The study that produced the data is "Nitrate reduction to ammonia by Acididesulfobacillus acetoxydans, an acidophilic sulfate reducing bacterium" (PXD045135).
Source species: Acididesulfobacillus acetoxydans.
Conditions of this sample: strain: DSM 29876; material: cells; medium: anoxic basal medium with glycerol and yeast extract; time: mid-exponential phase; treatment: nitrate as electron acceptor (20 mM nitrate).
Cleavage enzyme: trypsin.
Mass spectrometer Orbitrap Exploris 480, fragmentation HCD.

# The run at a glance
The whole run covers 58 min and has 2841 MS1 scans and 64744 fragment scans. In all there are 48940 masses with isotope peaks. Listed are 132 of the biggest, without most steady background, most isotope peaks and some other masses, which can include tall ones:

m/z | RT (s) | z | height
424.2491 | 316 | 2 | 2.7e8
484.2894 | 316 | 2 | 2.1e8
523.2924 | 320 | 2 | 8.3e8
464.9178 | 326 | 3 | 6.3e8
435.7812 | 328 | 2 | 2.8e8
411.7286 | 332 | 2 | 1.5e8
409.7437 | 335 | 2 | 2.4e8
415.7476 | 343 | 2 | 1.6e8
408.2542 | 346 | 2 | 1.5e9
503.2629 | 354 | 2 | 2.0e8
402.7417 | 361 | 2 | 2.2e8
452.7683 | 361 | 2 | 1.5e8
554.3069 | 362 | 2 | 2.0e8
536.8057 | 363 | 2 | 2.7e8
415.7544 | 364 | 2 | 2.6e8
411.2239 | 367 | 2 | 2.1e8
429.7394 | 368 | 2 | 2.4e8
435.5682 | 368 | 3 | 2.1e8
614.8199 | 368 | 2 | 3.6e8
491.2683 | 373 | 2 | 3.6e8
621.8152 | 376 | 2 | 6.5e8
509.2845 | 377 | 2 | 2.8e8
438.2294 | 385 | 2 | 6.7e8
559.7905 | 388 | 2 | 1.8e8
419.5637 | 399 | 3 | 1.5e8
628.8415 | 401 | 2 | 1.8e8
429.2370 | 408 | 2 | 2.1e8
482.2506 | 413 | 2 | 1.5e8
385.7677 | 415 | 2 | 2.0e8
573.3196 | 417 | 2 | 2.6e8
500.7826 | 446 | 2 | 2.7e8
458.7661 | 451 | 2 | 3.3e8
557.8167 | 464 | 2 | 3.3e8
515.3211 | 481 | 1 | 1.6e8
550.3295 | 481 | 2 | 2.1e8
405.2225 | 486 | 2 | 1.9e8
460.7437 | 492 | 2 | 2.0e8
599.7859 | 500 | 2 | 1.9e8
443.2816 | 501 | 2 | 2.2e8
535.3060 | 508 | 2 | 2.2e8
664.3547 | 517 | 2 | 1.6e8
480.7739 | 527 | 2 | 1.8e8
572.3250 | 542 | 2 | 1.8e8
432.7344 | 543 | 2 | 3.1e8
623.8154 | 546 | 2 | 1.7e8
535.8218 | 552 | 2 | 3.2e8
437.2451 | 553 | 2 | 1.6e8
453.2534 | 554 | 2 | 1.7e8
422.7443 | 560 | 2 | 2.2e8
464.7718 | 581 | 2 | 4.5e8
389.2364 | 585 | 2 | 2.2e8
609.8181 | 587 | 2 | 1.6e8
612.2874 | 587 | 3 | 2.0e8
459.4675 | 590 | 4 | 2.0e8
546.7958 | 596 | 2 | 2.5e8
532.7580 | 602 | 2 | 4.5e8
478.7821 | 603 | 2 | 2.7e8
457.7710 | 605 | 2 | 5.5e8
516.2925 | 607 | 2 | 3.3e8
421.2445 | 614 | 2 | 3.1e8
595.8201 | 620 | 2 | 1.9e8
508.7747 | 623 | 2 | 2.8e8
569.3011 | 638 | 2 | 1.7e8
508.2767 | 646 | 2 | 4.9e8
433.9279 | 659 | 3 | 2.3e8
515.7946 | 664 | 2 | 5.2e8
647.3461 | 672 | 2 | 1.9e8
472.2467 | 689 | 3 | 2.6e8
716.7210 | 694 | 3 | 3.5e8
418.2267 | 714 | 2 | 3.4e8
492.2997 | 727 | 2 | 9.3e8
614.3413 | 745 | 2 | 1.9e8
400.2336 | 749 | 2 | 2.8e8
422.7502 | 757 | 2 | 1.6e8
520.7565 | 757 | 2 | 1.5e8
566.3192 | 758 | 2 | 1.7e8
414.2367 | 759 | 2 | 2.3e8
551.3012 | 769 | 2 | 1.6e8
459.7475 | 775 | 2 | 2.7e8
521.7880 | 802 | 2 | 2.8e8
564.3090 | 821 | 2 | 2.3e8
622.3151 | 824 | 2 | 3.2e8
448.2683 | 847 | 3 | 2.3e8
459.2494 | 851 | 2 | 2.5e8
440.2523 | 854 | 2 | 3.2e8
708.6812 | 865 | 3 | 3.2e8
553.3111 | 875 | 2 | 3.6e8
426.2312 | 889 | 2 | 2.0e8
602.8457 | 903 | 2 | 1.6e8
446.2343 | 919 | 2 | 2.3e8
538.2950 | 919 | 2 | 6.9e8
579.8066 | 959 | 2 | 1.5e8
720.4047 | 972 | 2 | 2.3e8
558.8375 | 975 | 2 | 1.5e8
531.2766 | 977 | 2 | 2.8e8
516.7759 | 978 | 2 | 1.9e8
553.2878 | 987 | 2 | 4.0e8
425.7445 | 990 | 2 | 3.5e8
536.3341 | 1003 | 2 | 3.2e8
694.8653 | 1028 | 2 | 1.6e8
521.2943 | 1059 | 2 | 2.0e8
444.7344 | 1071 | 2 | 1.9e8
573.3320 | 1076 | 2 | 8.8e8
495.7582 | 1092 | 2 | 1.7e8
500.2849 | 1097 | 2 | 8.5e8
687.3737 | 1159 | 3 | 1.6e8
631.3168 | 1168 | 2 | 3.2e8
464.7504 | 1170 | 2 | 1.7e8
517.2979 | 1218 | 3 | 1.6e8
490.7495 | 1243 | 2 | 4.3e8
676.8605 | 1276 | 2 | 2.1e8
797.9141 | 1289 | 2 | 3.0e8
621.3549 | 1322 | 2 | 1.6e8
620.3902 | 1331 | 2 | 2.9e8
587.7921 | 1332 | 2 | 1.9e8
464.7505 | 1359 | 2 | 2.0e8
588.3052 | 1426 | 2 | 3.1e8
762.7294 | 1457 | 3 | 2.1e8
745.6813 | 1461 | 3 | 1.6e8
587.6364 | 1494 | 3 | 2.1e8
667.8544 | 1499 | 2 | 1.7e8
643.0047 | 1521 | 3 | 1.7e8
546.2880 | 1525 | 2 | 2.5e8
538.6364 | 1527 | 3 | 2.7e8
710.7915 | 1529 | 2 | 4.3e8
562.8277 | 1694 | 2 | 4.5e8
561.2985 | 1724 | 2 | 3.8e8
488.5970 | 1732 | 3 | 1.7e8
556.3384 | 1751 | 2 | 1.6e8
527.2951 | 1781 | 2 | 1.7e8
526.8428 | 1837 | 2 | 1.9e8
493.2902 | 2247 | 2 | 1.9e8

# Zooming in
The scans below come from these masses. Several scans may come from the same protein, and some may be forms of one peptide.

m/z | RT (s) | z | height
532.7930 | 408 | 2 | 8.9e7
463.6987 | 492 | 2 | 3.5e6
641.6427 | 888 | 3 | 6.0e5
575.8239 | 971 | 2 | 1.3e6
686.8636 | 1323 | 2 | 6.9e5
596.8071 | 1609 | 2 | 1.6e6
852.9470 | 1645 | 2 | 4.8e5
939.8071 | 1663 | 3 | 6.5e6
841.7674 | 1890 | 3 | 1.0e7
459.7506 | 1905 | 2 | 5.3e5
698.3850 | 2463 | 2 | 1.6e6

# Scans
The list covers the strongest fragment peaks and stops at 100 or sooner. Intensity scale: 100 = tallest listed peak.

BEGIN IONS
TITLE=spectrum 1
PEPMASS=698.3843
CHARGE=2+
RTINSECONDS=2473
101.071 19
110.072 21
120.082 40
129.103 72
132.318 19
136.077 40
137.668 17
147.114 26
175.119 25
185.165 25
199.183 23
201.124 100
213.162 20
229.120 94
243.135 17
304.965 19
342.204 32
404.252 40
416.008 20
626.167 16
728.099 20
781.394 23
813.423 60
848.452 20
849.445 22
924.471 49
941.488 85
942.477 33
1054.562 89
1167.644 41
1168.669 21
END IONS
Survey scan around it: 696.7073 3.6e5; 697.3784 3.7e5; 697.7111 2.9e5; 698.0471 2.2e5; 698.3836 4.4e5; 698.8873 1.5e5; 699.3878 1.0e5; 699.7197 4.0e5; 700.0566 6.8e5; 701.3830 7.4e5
Proposed sequence: EVLLQDFFTGVK [0.99]
Explained peaks:
147.11  y1 +K
404.25  y4 +TGV
813.42  y7 +DFF
941.49  y8 +Q
1054.56  y9 +L
1167.64  y10 +L
229.12  b2 +EV
342.20  b3 +L
129.10  y1-H2O
201.12  a2
185.17  VL-CO internal
213.16  VL internal
101.07  imm. Q
120.08  imm. F

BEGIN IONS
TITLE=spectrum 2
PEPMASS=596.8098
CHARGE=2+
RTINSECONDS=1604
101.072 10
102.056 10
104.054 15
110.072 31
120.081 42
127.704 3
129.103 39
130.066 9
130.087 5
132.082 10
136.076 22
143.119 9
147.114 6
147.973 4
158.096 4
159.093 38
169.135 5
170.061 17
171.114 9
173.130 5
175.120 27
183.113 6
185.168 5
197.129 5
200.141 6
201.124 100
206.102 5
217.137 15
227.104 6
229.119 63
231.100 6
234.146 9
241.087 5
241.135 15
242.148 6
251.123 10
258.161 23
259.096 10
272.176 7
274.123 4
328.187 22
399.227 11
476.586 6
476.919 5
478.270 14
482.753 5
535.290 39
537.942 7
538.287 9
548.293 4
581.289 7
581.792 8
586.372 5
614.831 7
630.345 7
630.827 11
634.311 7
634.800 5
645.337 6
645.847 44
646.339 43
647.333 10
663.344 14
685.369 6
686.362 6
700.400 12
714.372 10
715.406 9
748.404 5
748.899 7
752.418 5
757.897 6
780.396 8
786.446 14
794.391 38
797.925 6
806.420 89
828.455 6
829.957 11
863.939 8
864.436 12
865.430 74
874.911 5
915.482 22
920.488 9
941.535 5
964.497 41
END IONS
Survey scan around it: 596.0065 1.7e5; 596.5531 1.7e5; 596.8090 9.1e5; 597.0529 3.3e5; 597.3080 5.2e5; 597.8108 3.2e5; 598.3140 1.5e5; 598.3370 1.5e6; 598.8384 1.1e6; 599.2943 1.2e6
Proposed sequence: DIVAMQGPFSK [0.99]
Explained peaks:
147.11  y1 +K
234.15  y2 +S
478.27  y4 +PF
535.29  y5 +G
663.34  y6 +Q
794.39  y7 +M
865.43  y8 +A
964.50  y9 +V
482.75  y9++
229.12  b2 +DI
328.19  b3 +V
399.23  b4 +A
129.10  y1-H2O
130.09  y1-NH3
645.34  y6-H2O
201.12  a2
101.07  imm. Q
104.05  imm. M
120.08  imm. F

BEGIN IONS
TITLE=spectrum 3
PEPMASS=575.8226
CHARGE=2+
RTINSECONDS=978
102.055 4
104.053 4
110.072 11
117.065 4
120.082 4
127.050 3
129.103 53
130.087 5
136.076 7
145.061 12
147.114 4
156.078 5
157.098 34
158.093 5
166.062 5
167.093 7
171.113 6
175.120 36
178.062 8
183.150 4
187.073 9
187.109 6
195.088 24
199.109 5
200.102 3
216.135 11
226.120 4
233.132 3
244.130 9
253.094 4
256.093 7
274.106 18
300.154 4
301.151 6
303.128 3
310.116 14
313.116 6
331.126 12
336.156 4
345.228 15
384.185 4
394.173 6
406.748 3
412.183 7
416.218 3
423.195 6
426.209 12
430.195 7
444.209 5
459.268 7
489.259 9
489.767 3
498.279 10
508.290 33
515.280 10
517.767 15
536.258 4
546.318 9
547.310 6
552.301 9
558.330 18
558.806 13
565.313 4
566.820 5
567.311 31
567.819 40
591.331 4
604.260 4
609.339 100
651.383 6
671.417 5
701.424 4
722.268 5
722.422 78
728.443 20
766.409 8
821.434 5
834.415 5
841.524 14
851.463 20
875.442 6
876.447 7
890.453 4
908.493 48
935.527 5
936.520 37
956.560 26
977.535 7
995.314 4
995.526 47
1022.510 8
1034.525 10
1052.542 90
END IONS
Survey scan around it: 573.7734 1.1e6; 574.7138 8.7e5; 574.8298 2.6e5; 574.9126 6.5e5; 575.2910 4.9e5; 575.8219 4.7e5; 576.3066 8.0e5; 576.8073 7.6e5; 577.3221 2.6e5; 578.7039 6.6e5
Proposed sequence: GHDLGIVGVAGR [0.99]
Explained peaks:
175.12  y1 +R
459.27  y5
558.33  y6 +V
671.42  y7 +I
728.44  y8 +G
841.52  y9 +L
956.56  y10 +D
547.31  y11++ +H
195.09  b2 +GH
310.12  b3 +D
423.20  b4 +L
158.09  y1-NH3
167.09  a2
566.82  precursor-H2O++
567.31  precursor-NH3++
110.07  imm. H
Probably co-isolated: VGSGEITYAVR [z=2] - b2 157.10, b3 244.13, b4 301.15, y3 345.23, b5 430.20, y4 508.29, y5 609.34, y6 722.42, y7 851.46, y10 1052.54

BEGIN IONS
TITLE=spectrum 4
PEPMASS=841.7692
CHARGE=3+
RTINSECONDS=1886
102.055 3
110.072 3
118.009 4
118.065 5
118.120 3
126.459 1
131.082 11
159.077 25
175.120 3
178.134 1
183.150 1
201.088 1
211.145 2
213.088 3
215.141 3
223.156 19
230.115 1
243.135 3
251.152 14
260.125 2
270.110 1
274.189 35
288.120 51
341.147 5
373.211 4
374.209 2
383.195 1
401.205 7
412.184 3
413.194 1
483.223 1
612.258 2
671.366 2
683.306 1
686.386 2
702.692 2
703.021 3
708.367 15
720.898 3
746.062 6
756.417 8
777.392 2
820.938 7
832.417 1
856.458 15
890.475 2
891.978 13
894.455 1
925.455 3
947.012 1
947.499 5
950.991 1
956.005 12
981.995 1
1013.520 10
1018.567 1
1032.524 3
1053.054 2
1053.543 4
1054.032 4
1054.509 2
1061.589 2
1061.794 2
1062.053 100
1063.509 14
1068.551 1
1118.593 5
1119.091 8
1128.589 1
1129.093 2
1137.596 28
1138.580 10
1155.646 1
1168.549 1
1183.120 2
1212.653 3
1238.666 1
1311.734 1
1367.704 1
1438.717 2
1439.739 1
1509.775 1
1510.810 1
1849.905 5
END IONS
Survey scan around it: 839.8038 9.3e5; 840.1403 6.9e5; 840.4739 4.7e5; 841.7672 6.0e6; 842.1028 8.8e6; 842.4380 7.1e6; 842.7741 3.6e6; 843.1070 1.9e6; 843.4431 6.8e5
Proposed sequence: SAELPDQAAEAVQEEIRPISDVR [0.99]
Explained peaks:
175.12  y1 +R
274.19  y2 +V
686.39  y6
671.37  y11++
720.90  y12++ +V
756.42  y13++ +A
820.94  y14++ +E
856.46  y15++ +A
891.98  y16++ +A
956.01  y17++ +Q
1013.52  y18++ +D
1062.05  y19++ +P
1118.59  y20++ +L
746.06  y20+++
1183.12  y21++ +E
159.08  b2 +SA
288.12  b3 +E
401.21  b4 +L
230.12  y4-NH3++
947.50  y17-NH3++
270.11  b3-H2O
383.20  b4-H2O
131.08  a2
260.13  a3
373.21  a4
183.15  LP-CO internal
201.09  AE internal
211.15  LP internal
213.09  PD internal
215.14  EL-CO internal
243.14  EL internal
341.15  PDQ internal
412.18  PDQA internal
483.22  PDQAA internal
102.06  imm. E
1119.09  y20++ isotope
Probably co-isolated: HIPIYLTEDMVGHKLGEFAPTR [z=3] - b2 251.15, y7 777.39, y8 890.48, y9 1018.57, y11 1212.65

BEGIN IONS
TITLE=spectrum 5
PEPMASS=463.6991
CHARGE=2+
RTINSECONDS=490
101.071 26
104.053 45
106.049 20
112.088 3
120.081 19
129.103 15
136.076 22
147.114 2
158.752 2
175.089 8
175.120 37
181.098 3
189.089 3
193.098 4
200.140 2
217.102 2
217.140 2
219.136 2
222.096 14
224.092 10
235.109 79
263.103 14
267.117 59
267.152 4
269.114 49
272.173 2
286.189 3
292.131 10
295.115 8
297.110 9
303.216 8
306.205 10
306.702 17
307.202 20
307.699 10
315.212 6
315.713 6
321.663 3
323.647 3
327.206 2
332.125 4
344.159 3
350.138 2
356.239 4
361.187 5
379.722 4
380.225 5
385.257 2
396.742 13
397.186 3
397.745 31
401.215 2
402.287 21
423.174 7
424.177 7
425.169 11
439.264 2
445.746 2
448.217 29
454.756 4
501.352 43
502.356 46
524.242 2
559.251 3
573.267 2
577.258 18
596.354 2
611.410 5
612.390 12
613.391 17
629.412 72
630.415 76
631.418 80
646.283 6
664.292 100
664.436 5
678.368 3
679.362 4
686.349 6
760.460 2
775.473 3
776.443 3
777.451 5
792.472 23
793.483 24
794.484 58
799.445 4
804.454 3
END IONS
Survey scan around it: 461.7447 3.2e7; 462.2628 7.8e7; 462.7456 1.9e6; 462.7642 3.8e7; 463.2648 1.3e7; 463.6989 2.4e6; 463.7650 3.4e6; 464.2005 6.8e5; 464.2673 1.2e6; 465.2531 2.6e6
Proposed sequence: DFSESGER [0.99]
Explained peaks:
175.12  y1 +R
361.19  y3 +GE
448.22  y4 +S
577.26  y5 +E
664.29  y6 +S
263.10  b2 +DF
350.14  b3 +S
344.16  y3-NH3
559.25  y5-H2O
646.28  y6-H2O
323.65  y6-H2O++
332.13  b3-H2O
235.11  a2
112.09  imm. R-NH3
120.08  imm. F

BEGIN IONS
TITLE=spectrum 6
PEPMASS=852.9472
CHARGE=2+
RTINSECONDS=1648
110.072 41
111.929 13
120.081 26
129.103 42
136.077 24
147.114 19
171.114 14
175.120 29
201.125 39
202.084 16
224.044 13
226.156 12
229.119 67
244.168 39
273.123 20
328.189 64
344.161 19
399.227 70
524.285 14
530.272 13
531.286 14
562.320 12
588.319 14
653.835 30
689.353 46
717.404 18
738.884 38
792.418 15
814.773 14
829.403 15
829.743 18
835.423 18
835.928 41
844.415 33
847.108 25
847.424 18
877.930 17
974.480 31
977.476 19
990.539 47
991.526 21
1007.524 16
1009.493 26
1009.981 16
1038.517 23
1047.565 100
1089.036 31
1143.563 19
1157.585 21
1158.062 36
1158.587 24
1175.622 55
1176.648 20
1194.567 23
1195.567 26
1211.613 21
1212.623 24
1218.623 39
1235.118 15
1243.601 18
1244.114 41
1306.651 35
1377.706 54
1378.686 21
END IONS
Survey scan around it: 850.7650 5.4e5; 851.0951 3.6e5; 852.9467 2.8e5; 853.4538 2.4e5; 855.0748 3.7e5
Relative to scan 2, this peptide measures about 512.27 Da heavier. Shared peaks include scan 2's b2, b3 and b4. Moved by the same mass: scan 2's y4 to 990.54 (y8 here), y5 to 1047.57 (y9 here), y6 to 1175.62 (y10 here), y7 to 1306.65 (y11 here), y8 to 1377.71 (y12 here).
Proposed sequence: DIVAMQGPFSKELNR [0.99]
Explained peaks:
175.12  y1 +R
531.29  y4 +ELN
990.54  y8
1047.57  y9 +G
524.29  y9++
1175.62  y10 +Q
588.32  y10++
1306.65  y11 +M
653.84  y11++
1377.71  y12 +A
689.35  y12++
738.88  y13++ +V
229.12  b2 +DI
328.19  b3 +V
399.23  b4 +A
530.27  b5 +M
1158.59  y10-NH3
1157.59  b11-NH3
201.13  a2
171.11  VA internal
120.08  imm. F

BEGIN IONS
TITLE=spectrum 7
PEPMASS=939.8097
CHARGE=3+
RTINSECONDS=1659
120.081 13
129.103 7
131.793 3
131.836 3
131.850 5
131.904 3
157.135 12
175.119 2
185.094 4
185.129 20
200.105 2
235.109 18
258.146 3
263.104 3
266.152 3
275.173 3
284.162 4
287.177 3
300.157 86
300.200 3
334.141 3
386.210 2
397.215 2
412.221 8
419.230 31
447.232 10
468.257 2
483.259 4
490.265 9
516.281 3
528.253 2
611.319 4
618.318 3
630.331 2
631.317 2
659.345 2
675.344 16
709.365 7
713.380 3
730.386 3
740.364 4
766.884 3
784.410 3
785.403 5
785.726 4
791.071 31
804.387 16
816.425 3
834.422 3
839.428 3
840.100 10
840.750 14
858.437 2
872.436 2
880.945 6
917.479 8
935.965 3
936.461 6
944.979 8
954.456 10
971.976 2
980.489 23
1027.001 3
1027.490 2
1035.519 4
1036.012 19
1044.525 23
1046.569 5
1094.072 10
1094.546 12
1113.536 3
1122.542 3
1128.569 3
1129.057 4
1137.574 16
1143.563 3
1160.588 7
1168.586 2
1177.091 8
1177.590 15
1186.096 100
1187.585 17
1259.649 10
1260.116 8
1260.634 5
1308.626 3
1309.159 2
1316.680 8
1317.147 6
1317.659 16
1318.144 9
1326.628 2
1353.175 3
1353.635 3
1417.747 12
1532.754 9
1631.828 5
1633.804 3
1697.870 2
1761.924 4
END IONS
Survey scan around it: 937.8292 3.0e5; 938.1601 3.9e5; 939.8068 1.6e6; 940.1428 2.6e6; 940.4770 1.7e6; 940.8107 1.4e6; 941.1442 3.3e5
Proposed sequence: LADFPSVQAQEVDTGVDKIEGQSQQK [0.99]
Explained peaks:
275.17  y2 +QK
490.27  y4 +SQ
618.32  y5 +Q
675.34  y6 +G
804.39  y7 +E
917.48  y8 +I
1160.59  y10 +DK
1259.65  y11 +V
630.33  y11++
1316.68  y12 +G
1417.75  y13 +T
709.37  y13++
1532.75  y14 +D
766.88  y14++
1631.83  y15 +V
816.43  y15++
880.95  y16++ +E
944.98  y17++ +Q
980.49  y18++ +A
1044.53  y19++ +Q
1137.57  y21++ +SV
1186.10  y22++ +P
1317.15  y24++ +DF
185.13  b2 +LA
300.16  b3 +D
447.23  b4 +F
631.32  b6 +PS
730.39  b7 +V
858.44  b8 +Q
129.10  y1-H2O
258.15  y2-NH3
386.21  y3-NH3
1143.56  y10-NH3
872.44  y16-NH3++
935.97  y17-H2O++
936.46  y17-NH3++
971.98  y18-NH3++
1035.52  y19-H2O++
1036.01  y19-NH3++
1128.57  y21-H2O++
1129.06  y21-NH3++
1177.09  y22-H2O++
1177.59  y22-NH3++
1308.63  y24-NH3++
1168.59  b11-H2O
157.14  a2
419.23  a4
185.09  PS internal
200.11  QA internal
235.11  DF-CO internal
263.10  DF internal
266.15  PSV-H2O internal
284.16  PSV internal
334.14  ADF internal
412.22  PSVQ internal
483.26  PSVQA internal
611.32  PSVQAQ internal
120.08  imm. F
1317.66  y24++ isotope

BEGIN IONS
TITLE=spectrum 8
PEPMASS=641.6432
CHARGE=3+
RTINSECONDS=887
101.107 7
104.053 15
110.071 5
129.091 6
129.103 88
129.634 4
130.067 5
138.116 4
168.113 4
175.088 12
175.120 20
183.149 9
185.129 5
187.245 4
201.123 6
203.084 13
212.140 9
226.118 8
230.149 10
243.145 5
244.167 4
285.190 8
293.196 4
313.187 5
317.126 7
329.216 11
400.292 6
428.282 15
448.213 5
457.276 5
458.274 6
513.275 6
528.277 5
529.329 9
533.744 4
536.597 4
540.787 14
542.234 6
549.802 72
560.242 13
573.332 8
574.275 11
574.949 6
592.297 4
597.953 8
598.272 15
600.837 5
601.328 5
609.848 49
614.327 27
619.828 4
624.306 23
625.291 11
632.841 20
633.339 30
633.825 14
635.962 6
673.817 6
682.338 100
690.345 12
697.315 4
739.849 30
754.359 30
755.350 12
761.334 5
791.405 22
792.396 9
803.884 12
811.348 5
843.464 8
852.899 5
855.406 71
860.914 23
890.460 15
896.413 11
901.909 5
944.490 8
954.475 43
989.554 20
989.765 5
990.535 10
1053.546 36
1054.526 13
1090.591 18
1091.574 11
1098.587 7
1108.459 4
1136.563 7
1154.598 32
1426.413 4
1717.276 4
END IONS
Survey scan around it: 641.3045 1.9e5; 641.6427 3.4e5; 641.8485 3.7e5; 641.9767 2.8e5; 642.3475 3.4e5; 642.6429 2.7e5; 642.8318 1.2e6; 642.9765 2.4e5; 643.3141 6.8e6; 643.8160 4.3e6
Proposed sequence: MANKDPLARDFSESGER [0.99]
Explained peaks:
175.12  y1 +R
448.21  y4 +SGE
811.35  y7 +FSE
682.34  y12++
739.85  y13++ +D
803.88  y14++ +K
860.91  y15++ +N
574.28  y15+++
896.41  y16++ +A
597.95  y16+++
203.08  b2 +MA
317.13  b3 +N
560.24  b5 +KD
673.82  b12++
625.29  y11-NH3++
542.23  b5-H2O
175.09  a2
635.96  precursor-NH3+++
101.11  imm. K
104.05  imm. M

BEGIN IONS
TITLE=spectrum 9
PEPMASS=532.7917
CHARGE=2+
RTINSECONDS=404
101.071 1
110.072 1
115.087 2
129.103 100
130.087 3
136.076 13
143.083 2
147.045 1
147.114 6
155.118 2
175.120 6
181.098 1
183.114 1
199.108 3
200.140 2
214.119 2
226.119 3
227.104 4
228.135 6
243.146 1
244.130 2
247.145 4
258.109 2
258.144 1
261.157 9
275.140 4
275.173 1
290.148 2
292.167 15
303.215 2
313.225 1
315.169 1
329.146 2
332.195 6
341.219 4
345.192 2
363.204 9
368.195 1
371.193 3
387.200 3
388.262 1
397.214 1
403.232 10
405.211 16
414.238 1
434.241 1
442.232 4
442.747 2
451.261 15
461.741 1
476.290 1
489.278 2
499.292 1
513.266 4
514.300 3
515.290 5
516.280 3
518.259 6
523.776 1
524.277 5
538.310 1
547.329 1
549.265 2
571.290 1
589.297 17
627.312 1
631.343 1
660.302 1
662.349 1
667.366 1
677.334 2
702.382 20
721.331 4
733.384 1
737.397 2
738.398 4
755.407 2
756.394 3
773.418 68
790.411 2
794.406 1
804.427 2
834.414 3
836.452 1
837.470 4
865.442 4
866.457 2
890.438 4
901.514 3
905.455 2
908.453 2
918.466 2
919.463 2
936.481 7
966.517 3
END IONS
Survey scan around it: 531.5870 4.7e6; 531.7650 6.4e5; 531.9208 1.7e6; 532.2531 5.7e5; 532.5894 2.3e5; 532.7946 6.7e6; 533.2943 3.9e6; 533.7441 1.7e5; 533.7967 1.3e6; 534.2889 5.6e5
Proposed sequence: YKALADAANK [0.99]
Explained peaks:
147.11  y1 +K
261.16  y2 +N
332.20  y3 +A
403.23  y4 +A
518.26  y5 +D
589.30  y6 +A
702.38  y7 +L
773.42  y8 +A
901.51  y9 +K
451.26  y9++
292.17  b2 +YK
363.20  b3 +A
476.29  b4 +L
547.33  b5 +A
662.35  b6 +D
804.43  b8 +AA
918.47  b9 +N
129.10  y1-H2O
130.09  y1-NH3
243.15  y2-H2O
244.13  y2-NH3
315.17  y3-NH3
571.29  y6-H2O
755.41  y8-H2O
756.39  y8-NH3
442.75  y9-NH3++
275.14  b2-NH3
345.19  b3-H2O
524.28  precursor-NH3++
115.09  AA-CO internal
143.08  AA internal
200.14  KA internal
258.11  ADA internal
313.23  KAL internal
329.15  ADAA internal
371.19  ALAD internal
136.08  imm. Y

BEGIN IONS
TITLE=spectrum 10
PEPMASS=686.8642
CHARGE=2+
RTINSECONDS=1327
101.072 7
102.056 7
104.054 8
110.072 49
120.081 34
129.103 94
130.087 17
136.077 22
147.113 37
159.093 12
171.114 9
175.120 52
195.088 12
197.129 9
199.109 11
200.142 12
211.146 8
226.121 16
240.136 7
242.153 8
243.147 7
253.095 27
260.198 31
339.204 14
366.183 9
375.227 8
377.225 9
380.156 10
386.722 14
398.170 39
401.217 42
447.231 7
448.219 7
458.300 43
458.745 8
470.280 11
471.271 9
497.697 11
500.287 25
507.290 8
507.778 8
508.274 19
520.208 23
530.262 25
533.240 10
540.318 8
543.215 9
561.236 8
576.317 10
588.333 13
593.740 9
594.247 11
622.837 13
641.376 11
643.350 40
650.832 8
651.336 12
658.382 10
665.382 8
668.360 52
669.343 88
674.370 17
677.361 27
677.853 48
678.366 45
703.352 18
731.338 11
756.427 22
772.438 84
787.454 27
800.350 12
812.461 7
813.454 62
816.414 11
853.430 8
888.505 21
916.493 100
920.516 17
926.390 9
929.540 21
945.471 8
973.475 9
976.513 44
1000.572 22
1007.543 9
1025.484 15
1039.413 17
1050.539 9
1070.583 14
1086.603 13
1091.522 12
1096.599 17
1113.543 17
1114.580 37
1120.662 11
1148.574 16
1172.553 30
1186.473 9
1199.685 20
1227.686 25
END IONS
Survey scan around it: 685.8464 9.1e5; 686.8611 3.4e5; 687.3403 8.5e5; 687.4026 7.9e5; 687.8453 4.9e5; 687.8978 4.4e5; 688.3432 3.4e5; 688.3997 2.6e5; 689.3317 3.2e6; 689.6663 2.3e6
Proposed sequence: HDLSPSYVVDIK [0.90]
Explained peaks:
147.11  y1 +K
260.20  y2 +I
375.23  y3 +D
920.52  y8
1007.54  y9 +S
253.10  b2 +HD
366.18  b3 +L
800.35  b7
1113.54  b10 +VVD
129.10  y1-H2O
130.09  y1-NH3
677.85  precursor-H2O++
110.07  imm. H
136.08  imm. Y

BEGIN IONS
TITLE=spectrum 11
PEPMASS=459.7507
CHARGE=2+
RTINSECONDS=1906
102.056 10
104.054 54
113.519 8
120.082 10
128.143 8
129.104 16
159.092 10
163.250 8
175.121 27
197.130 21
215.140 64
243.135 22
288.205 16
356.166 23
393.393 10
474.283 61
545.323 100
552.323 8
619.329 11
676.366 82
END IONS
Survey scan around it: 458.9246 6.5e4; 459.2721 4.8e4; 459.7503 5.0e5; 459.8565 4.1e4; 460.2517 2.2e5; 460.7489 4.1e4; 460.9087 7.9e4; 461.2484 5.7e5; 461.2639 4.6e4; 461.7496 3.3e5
Proposed sequence: ELMAWLR [0.99]
Explained peaks:
175.12  y1 +R
288.21  y2 +L
474.28  y3 +W
545.32  y4 +A
676.37  y5 +M
243.14  b2 +EL
356.17  b3-H2O
102.06  a1
215.14  a2
104.05  imm. M
159.09  imm. W

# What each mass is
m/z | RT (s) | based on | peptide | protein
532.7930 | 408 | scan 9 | YKALADAANK | CO dehydrogenase flavoprotein C-terminal domain (A0A8S0WFD6)
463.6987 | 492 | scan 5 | DFSESGER | Precorrin-6A reductase (A0A8S0VWL2)
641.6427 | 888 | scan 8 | MANKDPLARDFSESGER | Precorrin-6A reductase (A0A8S0VWL2)
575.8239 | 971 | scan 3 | GHDLGIVGVAGR | CO dehydrogenase flavoprotein C-terminal domain (A0A8S0WFD6)
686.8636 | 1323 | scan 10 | HDLSPSYVVDIK | CO dehydrogenase flavoprotein C-terminal domain (A0A8S0WFD6)
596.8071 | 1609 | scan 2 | DIVAMQGPFSK | Precorrin-6A reductase (A0A8S0VWL2)
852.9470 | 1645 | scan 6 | DIVAMQGPFSKELNR | Precorrin-6A reductase (A0A8S0VWL2)
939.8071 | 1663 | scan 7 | LADFPSVQAQEVDTGVDKIEGQSQQK | Precorrin-6A reductase (A0A8S0VWL2)
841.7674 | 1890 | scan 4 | SAELPDQAAEAVQEEIRPISDVR | CO dehydrogenase flavoprotein C-terminal domain (A0A8S0WFD6)
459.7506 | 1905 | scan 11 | ELMAWLR | Precorrin-6A reductase (A0A8S0VWL2)
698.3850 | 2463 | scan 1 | EVLLQDFFTGVK | CO dehydrogenase flavoprotein C-terminal domain (A0A8S0WFD6)

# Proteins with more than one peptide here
- Scans 1, 3, 4, 9 and 10: 5 peptides of CO dehydrogenase flavoprotein C-terminal domain (DEACI_1595, A0A8S0WFD6). These scans cover residues 43-54, 91-100, 146-157, 191-202 and 236-258 of its 285 residues.
- Scans 2, 5, 6, 7, 8 and 11: 6 peptides of Precorrin-6A reductase (DEACI_1646, A0A8S0VWL2). These scans cover residues 28-44, 180-194, 249-255 and 258-283 of its 310 residues.